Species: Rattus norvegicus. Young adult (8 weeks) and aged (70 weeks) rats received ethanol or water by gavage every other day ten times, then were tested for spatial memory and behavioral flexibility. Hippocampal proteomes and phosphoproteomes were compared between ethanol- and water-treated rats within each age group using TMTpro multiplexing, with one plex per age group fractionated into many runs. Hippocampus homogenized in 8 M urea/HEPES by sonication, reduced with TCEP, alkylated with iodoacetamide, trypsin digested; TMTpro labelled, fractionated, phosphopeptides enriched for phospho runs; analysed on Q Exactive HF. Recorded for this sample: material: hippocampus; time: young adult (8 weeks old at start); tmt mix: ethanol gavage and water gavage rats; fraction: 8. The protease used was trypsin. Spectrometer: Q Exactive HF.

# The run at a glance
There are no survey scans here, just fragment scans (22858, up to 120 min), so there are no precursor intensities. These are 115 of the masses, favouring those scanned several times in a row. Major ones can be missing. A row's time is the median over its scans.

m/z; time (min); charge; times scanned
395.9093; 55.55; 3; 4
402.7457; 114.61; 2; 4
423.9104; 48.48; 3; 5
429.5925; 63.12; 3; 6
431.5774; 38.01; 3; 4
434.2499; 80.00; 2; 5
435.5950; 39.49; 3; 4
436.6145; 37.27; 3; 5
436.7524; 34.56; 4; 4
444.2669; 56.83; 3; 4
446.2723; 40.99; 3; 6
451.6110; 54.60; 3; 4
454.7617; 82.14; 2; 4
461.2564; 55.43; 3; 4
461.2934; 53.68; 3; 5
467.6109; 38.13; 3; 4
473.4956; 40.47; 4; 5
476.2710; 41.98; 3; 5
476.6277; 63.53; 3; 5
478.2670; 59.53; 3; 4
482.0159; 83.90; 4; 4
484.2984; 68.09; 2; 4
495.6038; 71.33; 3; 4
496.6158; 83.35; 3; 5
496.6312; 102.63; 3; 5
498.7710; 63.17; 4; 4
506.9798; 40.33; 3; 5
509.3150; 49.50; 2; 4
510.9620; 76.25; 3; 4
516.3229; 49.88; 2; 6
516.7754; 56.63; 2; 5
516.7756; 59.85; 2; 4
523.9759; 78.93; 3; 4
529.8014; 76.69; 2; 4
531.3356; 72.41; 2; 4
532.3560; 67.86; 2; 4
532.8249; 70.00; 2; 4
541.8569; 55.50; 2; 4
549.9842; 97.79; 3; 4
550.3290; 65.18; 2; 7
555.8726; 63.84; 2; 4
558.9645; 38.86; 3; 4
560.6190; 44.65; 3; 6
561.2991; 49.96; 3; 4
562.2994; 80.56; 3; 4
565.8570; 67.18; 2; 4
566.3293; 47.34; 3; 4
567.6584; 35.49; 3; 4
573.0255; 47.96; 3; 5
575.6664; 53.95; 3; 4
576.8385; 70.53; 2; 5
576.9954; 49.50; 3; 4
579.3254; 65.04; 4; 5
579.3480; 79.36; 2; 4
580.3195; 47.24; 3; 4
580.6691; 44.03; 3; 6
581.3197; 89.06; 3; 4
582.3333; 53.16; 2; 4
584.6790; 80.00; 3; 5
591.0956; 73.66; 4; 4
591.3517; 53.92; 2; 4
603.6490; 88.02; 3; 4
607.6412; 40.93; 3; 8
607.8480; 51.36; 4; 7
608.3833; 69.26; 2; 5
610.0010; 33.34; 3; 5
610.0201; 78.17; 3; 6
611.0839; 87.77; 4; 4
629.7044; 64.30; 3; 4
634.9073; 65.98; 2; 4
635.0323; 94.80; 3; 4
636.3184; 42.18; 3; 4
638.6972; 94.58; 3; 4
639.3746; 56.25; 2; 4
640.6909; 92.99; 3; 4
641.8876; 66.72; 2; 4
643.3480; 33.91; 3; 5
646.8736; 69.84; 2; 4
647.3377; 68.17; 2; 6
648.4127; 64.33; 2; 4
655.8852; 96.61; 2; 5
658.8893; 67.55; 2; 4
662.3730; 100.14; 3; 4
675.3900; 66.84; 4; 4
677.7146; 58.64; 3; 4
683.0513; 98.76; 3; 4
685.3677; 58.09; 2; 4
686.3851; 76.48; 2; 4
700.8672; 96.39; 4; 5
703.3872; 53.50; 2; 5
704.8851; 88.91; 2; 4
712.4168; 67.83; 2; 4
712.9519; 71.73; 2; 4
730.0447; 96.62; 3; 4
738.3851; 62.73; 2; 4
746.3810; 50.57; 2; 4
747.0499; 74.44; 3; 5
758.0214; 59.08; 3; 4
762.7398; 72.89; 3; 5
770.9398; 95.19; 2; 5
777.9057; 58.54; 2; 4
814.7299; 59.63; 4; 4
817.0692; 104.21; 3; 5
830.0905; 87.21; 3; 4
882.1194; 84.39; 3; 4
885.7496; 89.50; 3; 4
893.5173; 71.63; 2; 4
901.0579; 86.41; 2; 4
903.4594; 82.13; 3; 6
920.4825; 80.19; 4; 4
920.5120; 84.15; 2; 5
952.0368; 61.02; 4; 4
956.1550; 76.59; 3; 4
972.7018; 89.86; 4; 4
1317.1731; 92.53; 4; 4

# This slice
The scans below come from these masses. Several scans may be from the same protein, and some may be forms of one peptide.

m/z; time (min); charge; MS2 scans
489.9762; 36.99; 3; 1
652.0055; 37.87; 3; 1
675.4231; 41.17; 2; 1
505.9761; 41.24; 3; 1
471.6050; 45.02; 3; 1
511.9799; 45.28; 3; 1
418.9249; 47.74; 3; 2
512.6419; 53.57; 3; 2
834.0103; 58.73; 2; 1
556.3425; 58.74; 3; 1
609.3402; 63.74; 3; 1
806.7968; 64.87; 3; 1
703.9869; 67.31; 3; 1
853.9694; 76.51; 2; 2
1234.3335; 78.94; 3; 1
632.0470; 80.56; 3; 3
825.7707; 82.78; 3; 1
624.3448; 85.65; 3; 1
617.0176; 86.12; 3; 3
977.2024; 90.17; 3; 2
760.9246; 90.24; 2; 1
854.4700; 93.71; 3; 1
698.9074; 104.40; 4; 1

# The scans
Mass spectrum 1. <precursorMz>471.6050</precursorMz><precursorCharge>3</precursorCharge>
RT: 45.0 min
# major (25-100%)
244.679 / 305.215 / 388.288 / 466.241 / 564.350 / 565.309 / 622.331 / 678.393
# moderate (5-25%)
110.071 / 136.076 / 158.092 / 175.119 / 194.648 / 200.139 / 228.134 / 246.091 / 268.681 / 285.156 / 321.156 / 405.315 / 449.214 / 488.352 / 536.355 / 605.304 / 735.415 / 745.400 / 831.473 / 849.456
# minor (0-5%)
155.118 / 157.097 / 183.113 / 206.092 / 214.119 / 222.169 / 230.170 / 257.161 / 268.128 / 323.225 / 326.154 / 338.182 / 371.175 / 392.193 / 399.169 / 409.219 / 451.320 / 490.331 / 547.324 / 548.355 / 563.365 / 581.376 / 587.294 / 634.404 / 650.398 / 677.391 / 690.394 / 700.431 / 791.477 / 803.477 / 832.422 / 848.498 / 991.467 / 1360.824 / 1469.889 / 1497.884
Possible sequences:
1. K(tmtpro)MNLGVGAYR (80%)
2. (tmtpro)-KMNLGVGAYR (20%)
Localization is not certain.
Annotated peaks (best match):
622.331 y6
466.241 y4
678.393 b3
564.350 b2
305.215 tag ion
565.309 y5
735.415 y7
175.119 y1
321.156 y2-NH3
849.456 y8
136.076 imm(Y)
200.139 internal NL-CO
831.473 b5-NH3
228.134 internal NL
405.315 a1
449.214 y4-NH3
536.355 a2
246.091 internal MN
285.156 internal NLG
605.304 y6-NH3
158.092 y1-NH3
650.398 a3
409.219 y3
338.182 y2
848.498 b5
214.119 internal GVG
392.193 y3-NH3
791.477 b4
157.097 internal GV
547.324 b2-NH3

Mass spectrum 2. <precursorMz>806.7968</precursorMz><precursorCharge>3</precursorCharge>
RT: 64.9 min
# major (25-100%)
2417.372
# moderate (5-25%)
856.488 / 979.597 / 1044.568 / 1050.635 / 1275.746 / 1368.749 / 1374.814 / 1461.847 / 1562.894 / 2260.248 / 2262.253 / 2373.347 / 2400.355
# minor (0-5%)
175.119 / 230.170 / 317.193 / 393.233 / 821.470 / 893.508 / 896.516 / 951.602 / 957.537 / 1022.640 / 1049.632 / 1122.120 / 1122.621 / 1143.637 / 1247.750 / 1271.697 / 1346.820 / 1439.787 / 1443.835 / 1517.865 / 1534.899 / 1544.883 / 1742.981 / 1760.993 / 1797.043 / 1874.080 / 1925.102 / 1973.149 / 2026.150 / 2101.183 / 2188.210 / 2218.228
Possible sequences: unassigned

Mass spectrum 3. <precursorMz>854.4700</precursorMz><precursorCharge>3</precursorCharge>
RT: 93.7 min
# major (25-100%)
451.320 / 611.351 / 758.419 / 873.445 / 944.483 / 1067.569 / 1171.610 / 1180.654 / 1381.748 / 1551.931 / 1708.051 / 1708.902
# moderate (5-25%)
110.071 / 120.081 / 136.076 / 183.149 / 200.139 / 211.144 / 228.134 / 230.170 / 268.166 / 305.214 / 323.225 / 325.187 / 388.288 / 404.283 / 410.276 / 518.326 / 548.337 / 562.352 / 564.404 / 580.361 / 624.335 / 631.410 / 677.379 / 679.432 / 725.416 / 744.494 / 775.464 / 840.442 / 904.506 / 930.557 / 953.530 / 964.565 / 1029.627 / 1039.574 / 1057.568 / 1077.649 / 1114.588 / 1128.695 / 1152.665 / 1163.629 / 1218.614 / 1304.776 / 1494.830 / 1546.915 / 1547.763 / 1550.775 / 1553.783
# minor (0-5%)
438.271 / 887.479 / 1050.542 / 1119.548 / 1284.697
Possible sequences:
1. NLDK(tmtpro)EYLPIGGLADFC(cam)K(tmtpro) (99%)
Annotated peaks:
1381.748 y10
451.320 y1
1067.569 b6
1180.654 b7
758.419 y3
873.445 y4
944.483 y5
1171.610 y8
611.351 y2
183.149 internal LP-CO
136.076 imm(Y)
904.506 b5
305.214 tag ion
677.379 internal DK(tmtpro)E
200.139 a2
1039.574 a6
228.134 b2
775.464 b4
120.081 imm(F)
325.187 internal PIGG
1114.588 y7
840.442 internal DK(tmtpro)EY
1152.665 a7
211.144 internal LP
548.337 internal DK(tmtpro)
562.352 internal K(tmtpro)E
1494.830 y11
725.416 internal K(tmtpro)EY
1163.629 b7-NH3
1057.568 y6
268.166 internal PIG
1050.542 b6-NH3
1284.697 y9
887.479 b5-NH3
438.271 internal PIGGL

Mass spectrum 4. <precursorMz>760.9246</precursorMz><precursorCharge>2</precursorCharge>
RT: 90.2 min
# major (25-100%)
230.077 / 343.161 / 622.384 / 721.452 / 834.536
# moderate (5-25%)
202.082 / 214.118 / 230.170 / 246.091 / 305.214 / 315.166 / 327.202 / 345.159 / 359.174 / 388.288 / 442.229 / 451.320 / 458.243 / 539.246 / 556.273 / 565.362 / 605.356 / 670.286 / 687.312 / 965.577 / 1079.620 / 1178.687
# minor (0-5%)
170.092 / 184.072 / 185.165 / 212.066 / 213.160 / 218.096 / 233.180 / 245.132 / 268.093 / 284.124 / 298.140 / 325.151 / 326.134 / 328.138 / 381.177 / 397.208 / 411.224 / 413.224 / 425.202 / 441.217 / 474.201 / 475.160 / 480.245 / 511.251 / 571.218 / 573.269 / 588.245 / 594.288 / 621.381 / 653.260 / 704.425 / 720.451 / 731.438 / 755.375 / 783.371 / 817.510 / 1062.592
Possible sequences:
1. NDIVNMLVGNK(tmtpro) (99%)
Annotated peaks:
622.384 y3
721.452 y4
343.161 b3
230.077 b2
834.536 y5
451.320 y1
565.362 y2
687.312 b6
1079.620 y7
442.229 b4
965.577 y6
214.118 internal VN
305.214 tag ion
345.159 internal VNM
202.082 a2
246.091 internal NM
359.174 internal NML
315.166 a3
539.246 b5-NH3
670.286 b6-NH3
556.273 b5
1178.687 y8
458.243 internal IVNM
605.356 y3-NH3
327.202 internal IVN
326.134 b3-NH3
1062.592 y7-NH3
704.425 y4-NH3
783.371 b7-NH3
325.151 b3-H2O
185.165 internal IV-CO
218.096 internal NM-CO
213.160 internal IV
817.510 y5-NH3
425.202 b4-NH3
212.066 b2-H2O
245.132 internal ML

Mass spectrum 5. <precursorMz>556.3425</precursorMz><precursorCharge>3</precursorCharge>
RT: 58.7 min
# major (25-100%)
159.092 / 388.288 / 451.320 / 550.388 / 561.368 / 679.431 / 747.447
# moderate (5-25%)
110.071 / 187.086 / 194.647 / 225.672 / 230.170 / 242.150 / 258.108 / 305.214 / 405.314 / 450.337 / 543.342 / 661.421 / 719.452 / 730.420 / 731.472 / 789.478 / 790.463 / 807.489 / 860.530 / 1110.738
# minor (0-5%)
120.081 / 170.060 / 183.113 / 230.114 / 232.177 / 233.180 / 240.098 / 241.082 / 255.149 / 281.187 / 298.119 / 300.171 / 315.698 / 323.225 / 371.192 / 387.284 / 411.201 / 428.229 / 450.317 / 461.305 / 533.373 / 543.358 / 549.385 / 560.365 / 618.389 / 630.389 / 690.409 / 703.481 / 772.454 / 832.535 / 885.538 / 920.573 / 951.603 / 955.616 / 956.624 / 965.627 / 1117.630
Possible sequences:
1. K(tmtpro)QWLQEVK(tmtpro) (90%)
Annotated peaks:
561.368 b2
159.092 imm(W)
451.320 y1
747.447 b3
550.388 y2
679.431 y3
305.214 tag ion
807.489 y4
790.463 y4-NH3
789.478 y4-H2O
860.530 b4
719.452 a3
661.421 y3-H2O
258.108 internal QE
242.150 internal LQ
730.420 b3-NH3
405.314 a1
920.573 y5
300.171 internal WL
832.535 a4
281.187 b2^2
533.373 a2
543.358 b2-H2O
240.098 internal QE-H2O
230.114 internal QE-CO
371.192 internal LQE
1117.630 b6
428.229 internal QWL

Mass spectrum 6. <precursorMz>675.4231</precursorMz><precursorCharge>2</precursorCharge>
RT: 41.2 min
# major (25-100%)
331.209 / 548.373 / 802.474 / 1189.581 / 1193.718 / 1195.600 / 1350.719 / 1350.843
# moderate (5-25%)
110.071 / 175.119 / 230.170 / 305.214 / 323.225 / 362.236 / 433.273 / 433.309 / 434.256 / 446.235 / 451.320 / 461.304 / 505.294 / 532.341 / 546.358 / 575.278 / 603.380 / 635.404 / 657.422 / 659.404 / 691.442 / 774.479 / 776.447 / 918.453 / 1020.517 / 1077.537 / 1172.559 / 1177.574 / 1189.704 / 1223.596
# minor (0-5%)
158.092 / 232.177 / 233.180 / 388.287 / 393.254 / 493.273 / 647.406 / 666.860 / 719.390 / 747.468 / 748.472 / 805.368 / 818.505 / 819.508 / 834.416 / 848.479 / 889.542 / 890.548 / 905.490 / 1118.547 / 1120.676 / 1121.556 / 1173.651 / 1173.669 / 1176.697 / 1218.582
Possible sequences:
1. (tmtpro)-GVAAAQPK(tmtpro) (99%)
Annotated peaks:
548.373 y2
802.474 b6
603.380 b4
532.341 b3
461.304 b2
305.214 tag ion
451.320 y1
362.236 b1
659.404 y3-NH3
774.479 a6
433.309 a2
747.468 y4
818.505 y5
889.542 y6

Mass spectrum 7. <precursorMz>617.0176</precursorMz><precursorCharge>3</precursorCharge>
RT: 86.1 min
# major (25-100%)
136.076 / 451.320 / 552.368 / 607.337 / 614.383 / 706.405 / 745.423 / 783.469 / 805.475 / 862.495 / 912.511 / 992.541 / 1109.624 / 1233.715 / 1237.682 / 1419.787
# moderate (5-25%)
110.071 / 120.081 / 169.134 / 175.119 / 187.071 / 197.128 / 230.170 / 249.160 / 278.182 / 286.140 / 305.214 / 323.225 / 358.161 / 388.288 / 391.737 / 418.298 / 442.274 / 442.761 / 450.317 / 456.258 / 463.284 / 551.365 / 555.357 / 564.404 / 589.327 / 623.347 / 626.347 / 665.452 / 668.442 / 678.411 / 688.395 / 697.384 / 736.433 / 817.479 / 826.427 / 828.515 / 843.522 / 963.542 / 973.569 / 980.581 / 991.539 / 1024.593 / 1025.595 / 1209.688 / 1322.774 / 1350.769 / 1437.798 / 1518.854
Possible sequences:
1. (tmtpro)-GTGSVVGELMYK(tmtpro) (99%)
Annotated peaks:
706.405 b5
451.320 y1
614.383 y2
607.337 b4
805.475 b6
745.423 y3
862.495 b7
136.076 imm(Y)
991.539 b8
688.395 b5-H2O
305.214 tag ion
589.327 b4-H2O
678.411 a5
286.140 internal VGE
963.542 a8
463.284 b2

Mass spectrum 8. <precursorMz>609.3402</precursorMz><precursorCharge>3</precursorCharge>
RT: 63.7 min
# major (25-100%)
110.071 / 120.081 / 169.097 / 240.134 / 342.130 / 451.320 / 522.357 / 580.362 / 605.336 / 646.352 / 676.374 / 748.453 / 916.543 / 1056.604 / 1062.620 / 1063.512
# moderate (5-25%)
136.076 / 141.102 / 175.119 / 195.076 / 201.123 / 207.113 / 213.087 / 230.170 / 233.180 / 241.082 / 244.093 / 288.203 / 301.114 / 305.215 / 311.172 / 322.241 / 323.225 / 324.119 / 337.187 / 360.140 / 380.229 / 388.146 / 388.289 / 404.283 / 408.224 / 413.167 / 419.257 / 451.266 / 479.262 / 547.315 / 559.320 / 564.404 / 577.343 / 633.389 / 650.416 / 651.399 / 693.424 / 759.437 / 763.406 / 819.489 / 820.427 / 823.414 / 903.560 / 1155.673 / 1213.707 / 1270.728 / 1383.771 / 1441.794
Possible sequences:
1. (tmtpro)-NWASGQDLQAK(tmtpro) (99%)
Annotated peaks:
451.320 y1
522.357 y2
676.374 b3
1063.512 b7
605.336 b2
305.215 tag ion
763.406 b4
633.389 y3-NH3
650.416 y3
419.257 b1
820.427 b5
388.146 internal SGQD
577.343 a2
301.114 internal GQD

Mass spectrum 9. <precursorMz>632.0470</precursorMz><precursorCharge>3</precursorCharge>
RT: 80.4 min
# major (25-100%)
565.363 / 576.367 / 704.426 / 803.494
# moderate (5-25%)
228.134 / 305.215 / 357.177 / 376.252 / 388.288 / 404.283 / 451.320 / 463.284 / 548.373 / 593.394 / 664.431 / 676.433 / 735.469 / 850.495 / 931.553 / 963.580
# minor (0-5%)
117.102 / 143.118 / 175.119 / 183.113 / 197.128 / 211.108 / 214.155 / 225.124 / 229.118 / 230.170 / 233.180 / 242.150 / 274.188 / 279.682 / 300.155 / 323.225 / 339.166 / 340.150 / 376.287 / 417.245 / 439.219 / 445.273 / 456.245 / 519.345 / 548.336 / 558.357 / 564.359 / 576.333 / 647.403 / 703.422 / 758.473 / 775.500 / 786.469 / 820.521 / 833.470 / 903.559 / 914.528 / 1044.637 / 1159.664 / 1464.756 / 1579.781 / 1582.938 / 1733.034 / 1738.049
Possible sequences:
1. (tmtpro)-ASLQVQLDAVNK(tmtpro) (99%)
Annotated peaks:
704.426 b4
565.363 y2
803.494 b5
576.367 b3
463.284 b2
664.431 y3
451.320 y1
931.553 b6
850.495 y5
228.134 internal QV
735.469 y4
305.215 tag ion
548.373 a3
963.580 y6
376.252 b1
676.433 a4
357.177 internal QLD
445.273 b2-H2O
548.336 y2-NH3
558.357 b3-H2O
1044.637 b7
229.118 internal LD
775.500 a5
242.150 internal LQ
300.155 internal LDA
456.245 internal VQLD
1159.664 b8
833.470 y5-NH3
214.155 internal LQ-CO
786.469 b5-NH3
903.559 a6
914.528 b6-NH3
647.403 y3-NH3

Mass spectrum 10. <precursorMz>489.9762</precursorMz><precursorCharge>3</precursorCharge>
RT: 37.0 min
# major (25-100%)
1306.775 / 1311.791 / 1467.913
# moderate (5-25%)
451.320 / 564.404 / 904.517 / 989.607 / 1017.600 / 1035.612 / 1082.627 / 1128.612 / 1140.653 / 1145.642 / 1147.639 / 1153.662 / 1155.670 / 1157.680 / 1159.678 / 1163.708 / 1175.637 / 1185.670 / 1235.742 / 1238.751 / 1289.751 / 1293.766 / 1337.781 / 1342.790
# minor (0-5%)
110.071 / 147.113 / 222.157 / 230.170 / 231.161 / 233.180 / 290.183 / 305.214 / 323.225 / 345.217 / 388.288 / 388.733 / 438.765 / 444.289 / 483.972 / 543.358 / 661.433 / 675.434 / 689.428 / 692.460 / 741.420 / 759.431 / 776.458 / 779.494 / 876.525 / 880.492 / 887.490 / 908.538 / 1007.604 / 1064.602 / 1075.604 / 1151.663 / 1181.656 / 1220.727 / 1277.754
Possible sequences:
1. (tmtpro)-RVESQLK(tmtpro) (90%)
Annotated peaks:
1467.913 prec
451.320 y1
989.607 a6
904.517 b5
1017.600 b6
564.404 y2
543.358 b2-NH3
779.494 y4
887.490 b5-NH3
345.217 b3^2
305.214 tag ion
876.525 a5
661.433 a3
759.431 b4-NH3
231.161 b1^2
675.434 y3-NH3
1007.604 y6
692.460 y3
908.538 y5
689.428 b3
388.733 b4^2
776.458 b4
483.972 prec-H2O^3

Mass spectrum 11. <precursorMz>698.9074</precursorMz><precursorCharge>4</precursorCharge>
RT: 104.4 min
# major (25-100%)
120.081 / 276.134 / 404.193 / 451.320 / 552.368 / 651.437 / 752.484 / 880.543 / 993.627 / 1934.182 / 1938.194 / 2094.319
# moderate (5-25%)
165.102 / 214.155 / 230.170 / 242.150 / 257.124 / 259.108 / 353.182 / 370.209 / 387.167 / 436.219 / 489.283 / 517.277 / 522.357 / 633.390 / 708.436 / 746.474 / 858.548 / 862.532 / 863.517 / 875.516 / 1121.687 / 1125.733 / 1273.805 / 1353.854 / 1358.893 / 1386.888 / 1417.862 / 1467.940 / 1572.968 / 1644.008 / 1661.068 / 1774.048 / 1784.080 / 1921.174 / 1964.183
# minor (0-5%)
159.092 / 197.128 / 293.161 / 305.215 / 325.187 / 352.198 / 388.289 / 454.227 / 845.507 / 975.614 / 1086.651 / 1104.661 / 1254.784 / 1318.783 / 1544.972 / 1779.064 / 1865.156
Possible sequences:
1. (tmtpro)-SIGALEVAC(cam)GIVM(ox)TLVPGRPK(tmtpro) (90%)
Annotated peaks:
451.320 y1
875.516 b6
633.390 b4
858.548 y5
1417.862 y10
746.474 b5
1353.854 y10-CH4SO
1254.784 y9-CH4SO
305.215 tag ion
1318.783 y9

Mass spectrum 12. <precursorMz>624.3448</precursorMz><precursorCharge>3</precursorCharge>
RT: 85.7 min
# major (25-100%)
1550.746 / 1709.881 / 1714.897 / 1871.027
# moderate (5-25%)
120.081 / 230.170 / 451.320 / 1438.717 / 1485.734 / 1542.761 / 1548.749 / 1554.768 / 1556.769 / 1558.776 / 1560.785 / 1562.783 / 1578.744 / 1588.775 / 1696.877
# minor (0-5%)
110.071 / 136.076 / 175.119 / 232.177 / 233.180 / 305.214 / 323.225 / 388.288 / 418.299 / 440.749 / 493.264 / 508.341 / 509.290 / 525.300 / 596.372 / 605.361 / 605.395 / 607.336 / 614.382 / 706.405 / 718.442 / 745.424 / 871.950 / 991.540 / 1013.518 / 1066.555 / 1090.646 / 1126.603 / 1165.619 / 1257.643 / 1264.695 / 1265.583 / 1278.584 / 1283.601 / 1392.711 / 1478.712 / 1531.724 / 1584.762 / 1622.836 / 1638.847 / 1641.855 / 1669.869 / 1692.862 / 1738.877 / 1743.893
Possible sequences:
1. (tmtpro)-GTGSVVGELMYK(tmtpro) with a sodium ion in place of a proton (+21.982 Da); the site is not settled (40%)
2. anything else (60%)
Annotated peaks:
1871.027 prec
451.320 y1
305.214 tag ion
1066.555 y6
1013.518 b8
136.076 imm(Y)
1257.643 b10
614.382 y2
607.336 b4
1165.619 y7
706.405 b5
1126.603 b9
1264.695 y8
596.372 y2-H2O
745.424 y3

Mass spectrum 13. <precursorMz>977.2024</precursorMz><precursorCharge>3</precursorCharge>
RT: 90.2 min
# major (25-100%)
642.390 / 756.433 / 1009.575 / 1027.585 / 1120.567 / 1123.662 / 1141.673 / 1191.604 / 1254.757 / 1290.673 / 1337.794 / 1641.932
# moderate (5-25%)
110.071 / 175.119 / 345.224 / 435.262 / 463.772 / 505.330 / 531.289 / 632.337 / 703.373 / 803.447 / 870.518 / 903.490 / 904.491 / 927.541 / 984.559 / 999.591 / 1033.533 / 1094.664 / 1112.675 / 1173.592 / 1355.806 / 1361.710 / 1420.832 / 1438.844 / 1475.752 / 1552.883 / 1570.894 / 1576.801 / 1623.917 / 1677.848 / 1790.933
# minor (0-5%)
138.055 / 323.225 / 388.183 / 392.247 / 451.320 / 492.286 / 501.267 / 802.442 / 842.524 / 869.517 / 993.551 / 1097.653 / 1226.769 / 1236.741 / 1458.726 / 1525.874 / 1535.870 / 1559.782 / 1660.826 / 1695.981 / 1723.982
Possible sequences:
1. (tmtpro)-SIHNLGTILTTNAVASETVATGEGLR (99%)
Annotated peaks:
1009.575 b7-H2O
1027.585 b7
756.433 b4
642.390 b3
703.373 y7
505.330 b2
463.772 b6^2
345.224 y3
435.262 b5^2
632.337 y6
110.071 imm(H)
999.591 a7
175.119 y1
531.289 y5
903.490 y9
392.247 b1
869.517 b5
802.442 y8
388.183 internal TTNA

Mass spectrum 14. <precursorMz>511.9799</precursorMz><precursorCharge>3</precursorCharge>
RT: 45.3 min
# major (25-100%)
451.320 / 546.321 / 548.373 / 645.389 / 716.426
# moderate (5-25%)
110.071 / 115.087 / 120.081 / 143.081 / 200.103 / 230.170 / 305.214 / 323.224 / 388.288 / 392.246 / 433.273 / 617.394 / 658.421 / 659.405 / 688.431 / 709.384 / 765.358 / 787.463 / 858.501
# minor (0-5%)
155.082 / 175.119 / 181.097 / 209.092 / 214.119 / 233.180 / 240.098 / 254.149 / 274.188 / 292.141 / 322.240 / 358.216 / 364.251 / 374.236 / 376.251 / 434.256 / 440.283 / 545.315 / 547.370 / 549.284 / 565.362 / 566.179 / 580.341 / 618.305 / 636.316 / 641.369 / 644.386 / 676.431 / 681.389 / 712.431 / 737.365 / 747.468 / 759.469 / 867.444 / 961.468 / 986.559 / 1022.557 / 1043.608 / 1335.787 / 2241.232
Against scan 6, the neutral mass is about 184.09 Da heavier. The peaks in common include scan 6's y1, y2 and y4. Shifted by that mass: scan 6's b1 to 546.321 (b3 here), b2 to 645.389 (b4 here), b3 to 716.426 (b5 here), b4 to 787.463 (b6 here), b6 to 986.559 (b8 here).
Possible sequences:
1. (tmtpro)-SPGVAAAQPK(tmtpro) (99%)
Annotated peaks:
548.373 y2
716.426 b5
645.389 b4
546.321 b3
451.320 y1
787.463 b6
392.246 b1
659.405 y3-NH3
617.394 a4
305.214 tag ion
858.501 b7
143.081 internal AA
658.421 y3-H2O
115.087 internal AA-CO
200.103 internal AQ
688.431 a5
759.469 a6
374.236 y4^2
747.468 y4
155.082 internal PG
676.431 y3
364.251 a1
986.559 b8
214.119 internal AAA
254.149 internal PGV

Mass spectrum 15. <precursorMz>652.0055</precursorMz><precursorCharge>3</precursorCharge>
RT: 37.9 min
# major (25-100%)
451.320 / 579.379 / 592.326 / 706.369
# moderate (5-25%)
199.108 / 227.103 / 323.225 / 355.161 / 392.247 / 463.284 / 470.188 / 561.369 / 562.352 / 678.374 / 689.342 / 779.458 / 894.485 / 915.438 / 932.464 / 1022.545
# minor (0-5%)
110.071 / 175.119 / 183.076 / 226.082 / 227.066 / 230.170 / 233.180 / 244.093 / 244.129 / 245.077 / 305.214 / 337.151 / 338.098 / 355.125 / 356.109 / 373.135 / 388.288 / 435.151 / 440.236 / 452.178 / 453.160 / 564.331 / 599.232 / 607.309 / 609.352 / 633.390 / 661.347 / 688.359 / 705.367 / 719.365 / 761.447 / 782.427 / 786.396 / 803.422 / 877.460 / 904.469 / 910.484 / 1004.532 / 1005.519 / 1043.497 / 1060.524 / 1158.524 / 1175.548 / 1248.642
Possible sequences:
1. (tmtpro)-SAENPEQDEAQK(tmtpro) (99%)
Annotated peaks:
706.369 b4
451.320 y1
592.326 b3
579.379 y2
932.464 b6
562.352 y2-NH3
894.485 y5
227.103 internal PE
470.188 internal ENPE
678.374 a4
463.284 b2
915.438 b6-NH3
355.161 internal PEQ
779.458 y4
689.342 b4-NH3
199.108 internal PE-CO
1022.545 y6
392.247 b1
561.369 y2-H2O
244.093 internal EN
803.422 b5
305.214 tag ion
904.469 a6
761.447 y4-H2O
245.077 internal DE
1005.519 y6-NH3
564.331 a3
1175.548 b8
373.135 internal EQD
227.066 internal DE-H2O
1004.532 y6-H2O
1060.524 b7
355.125 internal EQD-H2O
599.232 internal PEQDE
688.359 b4-H2O
1158.524 b8-NH3
226.082 internal EN-H2O
337.151 internal PEQ-H2O
1043.497 b7-NH3
633.390 y3-NH3
786.396 b5-NH3
877.460 y5-NH3
1248.642 y8

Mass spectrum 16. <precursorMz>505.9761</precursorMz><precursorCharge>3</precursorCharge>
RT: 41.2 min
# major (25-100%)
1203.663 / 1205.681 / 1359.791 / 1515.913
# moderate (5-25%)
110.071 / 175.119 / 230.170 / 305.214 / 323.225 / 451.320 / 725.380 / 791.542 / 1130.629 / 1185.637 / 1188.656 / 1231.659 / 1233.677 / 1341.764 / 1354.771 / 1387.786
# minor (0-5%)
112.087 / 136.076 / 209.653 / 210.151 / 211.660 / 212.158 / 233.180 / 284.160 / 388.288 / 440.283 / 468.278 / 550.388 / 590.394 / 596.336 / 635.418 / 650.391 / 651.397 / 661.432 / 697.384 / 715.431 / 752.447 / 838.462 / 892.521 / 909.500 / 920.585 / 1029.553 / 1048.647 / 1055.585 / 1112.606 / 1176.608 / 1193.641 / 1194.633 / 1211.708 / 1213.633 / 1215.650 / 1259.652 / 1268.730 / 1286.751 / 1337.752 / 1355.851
Possible sequences:
1. (tmtpro)-YQEIAK(tmtpro)R (90%)
Annotated peaks:
1515.913 prec
725.380 b3
175.119 y1
305.214 tag ion
791.542 y4
468.278 b1
596.336 b2
661.432 y3-NH3
440.283 a1
838.462 b4
590.394 y2-NH3
909.500 b5
136.076 imm(Y)
697.384 a3
1048.647 y6
112.087 imm(R-NH3)
920.585 y5

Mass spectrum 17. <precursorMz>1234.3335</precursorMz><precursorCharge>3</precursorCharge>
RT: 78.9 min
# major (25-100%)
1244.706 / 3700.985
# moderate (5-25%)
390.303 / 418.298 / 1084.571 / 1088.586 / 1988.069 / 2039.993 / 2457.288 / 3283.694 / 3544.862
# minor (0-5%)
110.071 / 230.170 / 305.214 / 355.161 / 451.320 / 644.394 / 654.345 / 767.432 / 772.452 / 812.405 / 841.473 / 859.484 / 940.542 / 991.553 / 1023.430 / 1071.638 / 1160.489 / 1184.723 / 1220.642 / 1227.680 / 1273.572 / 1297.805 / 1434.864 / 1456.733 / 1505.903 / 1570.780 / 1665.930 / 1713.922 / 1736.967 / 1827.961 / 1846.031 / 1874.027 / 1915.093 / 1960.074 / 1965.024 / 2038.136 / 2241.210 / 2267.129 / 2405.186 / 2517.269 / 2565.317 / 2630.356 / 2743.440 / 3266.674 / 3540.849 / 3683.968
Possible sequences:
1. (tmtpro)-IPEQSVLLLHAC(cam)AHNPTGVDPRPEQWK(tmtpro) (99%)
Annotated peaks:
1244.706 y7
3700.985 prec
418.298 b1
2457.288 b20
3283.694 y26
1988.069 b15
390.303 a1
1713.922 y12
1071.638 b7
1184.723 b8
305.214 tag ion
1297.805 b9
1874.027 b14
991.553 y5
1227.680 y7-NH3
1665.930 b12
1434.864 b10
1827.961 y13
2267.129 y17
1505.903 b11
1846.031 a14
1736.967 b13
859.484 b5
1960.074 a15
110.071 imm(H)
940.542 b6-H2O
3266.674 y26-NH3
2517.269 y19
644.394 b3
772.452 b4
1965.024 y14
451.320 y1
2630.356 y20
654.345 internal PEQSVL
2743.440 y21
1220.642 b20-NH3^2
355.161 internal PEQ
841.473 b5-H2O

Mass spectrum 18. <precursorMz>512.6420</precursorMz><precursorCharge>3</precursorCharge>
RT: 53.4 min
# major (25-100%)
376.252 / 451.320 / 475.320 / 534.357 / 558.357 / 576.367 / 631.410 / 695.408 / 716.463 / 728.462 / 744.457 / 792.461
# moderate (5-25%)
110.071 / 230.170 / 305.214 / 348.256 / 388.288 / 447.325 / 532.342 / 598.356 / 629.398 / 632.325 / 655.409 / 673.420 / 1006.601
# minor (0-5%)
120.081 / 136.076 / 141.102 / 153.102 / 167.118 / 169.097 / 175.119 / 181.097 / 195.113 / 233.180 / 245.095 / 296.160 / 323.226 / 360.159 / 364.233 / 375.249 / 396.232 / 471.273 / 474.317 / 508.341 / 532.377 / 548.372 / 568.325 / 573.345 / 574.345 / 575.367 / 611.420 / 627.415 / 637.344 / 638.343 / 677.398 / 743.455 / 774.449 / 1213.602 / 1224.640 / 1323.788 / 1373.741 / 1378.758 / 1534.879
Possible sequences:
1. (tmtpro)-AVTPAPPM(ox)K(tmtpro) (99%)
Annotated peaks:
631.410 y3-CH4SO
695.408 y3
576.367 b3
728.462 y4-CH4SO
792.461 y4
744.457 b5
475.320 b2
558.357 b3-H2O
376.252 b1
716.463 a5
534.357 y2-CH4SO
451.320 y1
598.356 y2
305.214 tag ion
348.256 a1
655.409 b4-H2O
447.325 a2
673.420 b4
141.102 internal PA-CO
548.372 a3
169.097 internal PA
677.398 y3-H2O
245.095 internal PM(ox)
195.113 internal PP
167.118 internal PP-CO
774.449 y4-H2O

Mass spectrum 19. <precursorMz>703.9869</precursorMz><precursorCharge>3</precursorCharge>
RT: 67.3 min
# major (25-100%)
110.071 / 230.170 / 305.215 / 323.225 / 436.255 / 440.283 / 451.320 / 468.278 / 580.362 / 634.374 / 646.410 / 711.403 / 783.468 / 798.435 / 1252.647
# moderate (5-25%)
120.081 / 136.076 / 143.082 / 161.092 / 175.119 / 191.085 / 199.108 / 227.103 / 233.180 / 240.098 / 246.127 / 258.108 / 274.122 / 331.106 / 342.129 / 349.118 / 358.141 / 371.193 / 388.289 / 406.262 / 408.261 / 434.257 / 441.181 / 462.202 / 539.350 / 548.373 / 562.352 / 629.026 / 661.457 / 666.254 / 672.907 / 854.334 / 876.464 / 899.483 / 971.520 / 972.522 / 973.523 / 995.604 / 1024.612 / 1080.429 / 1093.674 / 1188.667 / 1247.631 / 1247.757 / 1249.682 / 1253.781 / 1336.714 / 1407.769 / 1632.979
Possible sequences: no reliable match

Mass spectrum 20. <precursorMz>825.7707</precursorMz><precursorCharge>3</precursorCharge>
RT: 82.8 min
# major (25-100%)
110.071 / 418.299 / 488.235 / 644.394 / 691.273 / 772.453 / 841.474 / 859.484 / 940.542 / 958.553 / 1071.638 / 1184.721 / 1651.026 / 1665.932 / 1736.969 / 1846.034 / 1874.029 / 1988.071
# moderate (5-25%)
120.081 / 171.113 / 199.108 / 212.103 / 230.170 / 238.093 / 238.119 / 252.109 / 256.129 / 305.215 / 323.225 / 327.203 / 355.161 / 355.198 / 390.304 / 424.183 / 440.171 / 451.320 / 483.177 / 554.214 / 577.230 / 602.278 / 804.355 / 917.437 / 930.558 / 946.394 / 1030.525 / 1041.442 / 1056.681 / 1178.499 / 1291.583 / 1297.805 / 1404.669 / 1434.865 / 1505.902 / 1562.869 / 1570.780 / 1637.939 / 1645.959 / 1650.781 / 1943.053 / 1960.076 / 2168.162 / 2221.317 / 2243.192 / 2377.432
Compared with scan 17, this peptide measures about 1225.69 Da lighter. Recurring here: scan 17's b8, b9, b10, b11, b12, b13, b14 and b15. Moved by the same mass: scan 17's y12 to 488.235 (y5 here), y13 to 602.278 (y6 here), y17 to 1041.442 (y10 here), y19 to 1291.583 (y12 here), y20 to 1404.669 (y13 here).
Possible sequences:
1. (tmtpro)-IPEQSVLLLHAC(cam)AHNPTGVD (99%)
Annotated peaks:
418.299 b1
841.474 b5-H2O
1988.071 b15
110.071 imm(H)
859.484 b5
940.542 b6-H2O
1071.638 b7
958.553 b6
1736.969 b13
1846.034 a14
488.235 y5
1874.029 b14
1184.721 b8
644.394 b3
772.453 b4
1665.932 b12
1178.499 y11
1297.805 b9
1505.902 b11
1434.865 b10
390.304 a1
305.215 tag ion
355.161 internal PEQ
355.198 internal PTGV
1041.442 y10
1291.583 y12
256.129 internal PTG
199.108 internal PT
1960.076 a15
2168.162 b17-H2O
440.171 internal HAC(cam)A
483.177 internal C(cam)AHN
1637.939 a12
252.109 internal HN
2243.192 b18
930.558 a6
1404.669 y13
171.113 internal PT-CO
602.278 y6
238.119 internal PTG-H2O
212.103 internal NP

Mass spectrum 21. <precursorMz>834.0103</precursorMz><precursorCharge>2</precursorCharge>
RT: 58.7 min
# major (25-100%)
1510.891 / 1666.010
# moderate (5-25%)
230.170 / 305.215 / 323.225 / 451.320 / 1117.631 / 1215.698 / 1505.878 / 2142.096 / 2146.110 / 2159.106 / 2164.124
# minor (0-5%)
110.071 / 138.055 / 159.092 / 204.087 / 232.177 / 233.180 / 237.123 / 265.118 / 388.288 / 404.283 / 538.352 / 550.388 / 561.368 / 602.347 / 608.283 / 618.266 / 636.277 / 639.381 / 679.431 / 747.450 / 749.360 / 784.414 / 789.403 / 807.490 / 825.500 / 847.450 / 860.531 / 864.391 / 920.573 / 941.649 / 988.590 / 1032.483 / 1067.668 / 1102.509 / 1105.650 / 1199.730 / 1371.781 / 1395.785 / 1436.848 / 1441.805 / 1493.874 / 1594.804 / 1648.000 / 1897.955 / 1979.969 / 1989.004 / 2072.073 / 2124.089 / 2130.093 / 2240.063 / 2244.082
The same neutral mass as scan 5, at another charge and at about the same time. The peaks in common include scan 5's b3, b4, b6, y1, y2, y3, y4 and y5.
Possible sequences:
1. K(tmtpro)QWLQEVK(tmtpro) (85%)
2. anything else (15%)
Annotated peaks:
451.320 y1
305.215 tag ion
1117.631 b6
860.531 b4
561.368 b2
807.490 y4
747.450 b3
920.573 y5
550.388 y2
988.590 b5
679.431 y3
825.500 prec-NH3^2
159.092 imm(W)

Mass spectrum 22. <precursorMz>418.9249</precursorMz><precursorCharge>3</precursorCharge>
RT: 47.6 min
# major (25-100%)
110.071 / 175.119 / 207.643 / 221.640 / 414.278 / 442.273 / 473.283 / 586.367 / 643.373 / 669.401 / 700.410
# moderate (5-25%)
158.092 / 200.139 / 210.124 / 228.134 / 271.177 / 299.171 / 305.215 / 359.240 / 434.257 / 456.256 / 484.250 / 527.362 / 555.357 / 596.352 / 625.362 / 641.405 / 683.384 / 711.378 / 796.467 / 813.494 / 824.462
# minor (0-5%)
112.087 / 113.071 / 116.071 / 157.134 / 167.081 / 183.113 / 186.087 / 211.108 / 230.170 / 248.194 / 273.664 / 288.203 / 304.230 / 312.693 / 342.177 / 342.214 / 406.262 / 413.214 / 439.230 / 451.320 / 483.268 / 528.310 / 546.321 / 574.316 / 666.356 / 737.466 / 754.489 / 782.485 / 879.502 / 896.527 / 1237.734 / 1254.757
Possible sequences:
1. (tmtpro)-HLNINAIR (99%)
Annotated peaks:
442.273 b1
700.410 y6
473.283 y4
669.401 b3
221.640 b1^2
414.278 a1
586.367 y5
110.071 imm(H)
175.119 y1
813.494 y7
305.215 tag ion
555.357 b2
359.240 y3
683.384 y6-NH3
456.256 y4-NH3
228.134 internal LN
299.171 internal INA
641.405 a3
271.177 y2-NH3
158.092 y1-NH3
200.139 internal LN-CO
527.362 a2
796.467 y7-NH3
1254.757 prec
186.087 internal NA
288.203 y2
413.214 internal NINA
896.527 b5
342.214 y3-NH3
782.485 b4
342.177 internal NIN
879.502 b5-NH3
112.087 imm(R-NH3)
754.489 a4

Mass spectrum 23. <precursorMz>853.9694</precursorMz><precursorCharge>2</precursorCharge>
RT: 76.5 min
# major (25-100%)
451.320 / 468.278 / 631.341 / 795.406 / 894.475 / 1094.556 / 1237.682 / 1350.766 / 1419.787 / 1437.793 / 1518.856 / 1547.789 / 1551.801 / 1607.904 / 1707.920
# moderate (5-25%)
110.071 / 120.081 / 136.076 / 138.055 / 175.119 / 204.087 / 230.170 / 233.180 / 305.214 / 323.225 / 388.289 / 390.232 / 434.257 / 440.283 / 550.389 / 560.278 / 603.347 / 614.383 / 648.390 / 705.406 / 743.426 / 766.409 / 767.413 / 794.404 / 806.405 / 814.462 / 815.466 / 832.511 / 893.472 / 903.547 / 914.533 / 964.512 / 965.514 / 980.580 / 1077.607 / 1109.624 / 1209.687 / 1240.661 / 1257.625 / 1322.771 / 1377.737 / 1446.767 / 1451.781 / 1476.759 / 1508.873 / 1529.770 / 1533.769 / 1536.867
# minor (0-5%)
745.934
Possible sequences:
1. (tmtpro)-YYYVAEYK(tmtpro) (99%)
Annotated peaks:
451.320 y1
468.278 b1
631.341 b2
305.214 tag ion
614.383 y2
743.426 y3
440.283 a1
794.404 b3
814.462 y4
136.076 imm(Y)
893.472 b4
603.347 a2
964.512 b5
766.409 a3

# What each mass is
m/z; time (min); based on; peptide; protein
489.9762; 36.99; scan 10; (tmtpro)-RVESQLK(tmtpro); Got2
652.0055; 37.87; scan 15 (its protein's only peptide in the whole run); (tmtpro)-SAENPEQDEAQK(tmtpro); Soat1 (rests on one peptide)
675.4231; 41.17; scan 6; (tmtpro)-GVAAAQPK(tmtpro); Slc25a12
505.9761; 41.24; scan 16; (tmtpro)-YQEIAK(tmtpro)R; Ndufa7
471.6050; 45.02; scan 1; K(tmtpro)MNLGVGAYR (site uncertain); Got2
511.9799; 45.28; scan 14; (tmtpro)-SPGVAAAQPK(tmtpro); Slc25a12
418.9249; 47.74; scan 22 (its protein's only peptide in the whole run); (tmtpro)-HLNINAIR; Lingo1 (rests on one peptide)
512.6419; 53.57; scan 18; (tmtpro)-AVTPAPPM(ox)K(tmtpro); Ndufa7
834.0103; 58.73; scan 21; K(tmtpro)QWLQEVK(tmtpro); Got2
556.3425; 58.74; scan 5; K(tmtpro)QWLQEVK(tmtpro); Got2
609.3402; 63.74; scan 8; (tmtpro)-NWASGQDLQAK(tmtpro); Ndufa7
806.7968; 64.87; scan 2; unknown; -
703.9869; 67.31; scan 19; unknown; -
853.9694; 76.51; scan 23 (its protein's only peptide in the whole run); (tmtpro)-YYYVAEYK(tmtpro); Ndufaf2 (rests on one peptide)
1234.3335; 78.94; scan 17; (tmtpro)-IPEQSVLLLHAC(cam)AHNPTGVDPRPEQWK(tmtpro); Got2
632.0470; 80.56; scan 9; (tmtpro)-ASLQVQLDAVNK(tmtpro); Trim2
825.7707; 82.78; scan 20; (tmtpro)-IPEQSVLLLHAC(cam)AHNPTGVD; Got2
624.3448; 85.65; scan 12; (tmtpro)-GTGSVVGELMYK(tmtpro) + a sodium ion in place of a proton (+21.982 Da) (site open) (only a guess); Slc25a12, if the peptide is right
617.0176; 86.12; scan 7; (tmtpro)-GTGSVVGELMYK(tmtpro); Slc25a12
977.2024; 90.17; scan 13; (tmtpro)-SIHNLGTILTTNAVASETVATGEGLR; Trim2
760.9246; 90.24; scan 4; NDIVNMLVGNK(tmtpro); Rab18
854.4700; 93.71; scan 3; NLDK(tmtpro)EYLPIGGLADFC(cam)K(tmtpro); Got2
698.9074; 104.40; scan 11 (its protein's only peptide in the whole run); (tmtpro)-SIGALEVAC(cam)GIVM(ox)TLVPGRPK(tmtpro); Tmem35a (rests on one peptide)

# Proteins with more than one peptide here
- Scans 1, 3, 5, 10, 17, 20 and 21: 6 peptides of Aspartate aminotransferase, mitochondrial (Got2, P00507). These scans cover residues 59-68, 91-107, 201-227, 303-309 and 338-345 of its 430 residues.
- Scans 6, 7 and 14: 3 peptides of Electrogenic aspartate/glutamate antiporter SLC25A12, mitochondrial (Slc25a12, F1LX07). These scans cover residues 358-369 and 661-670 of its 676 residues. Scan 12 may belong here too.
- Scans 8, 16 and 18: 3 peptides of NADH dehydrogenase [ubiquinone] 1 alpha subcomplex subunit 7 (Ndufa7, F7FE81). These scans cover residues 13-23, 28-34 and 93-101 of its 112 residues.
- Scans 9 and 13: 2 peptides of Tripartite motif-containing protein 2 (Trim2, D3ZQG6). These scans cover residues 163-174 and 311-336 of its 744 residues.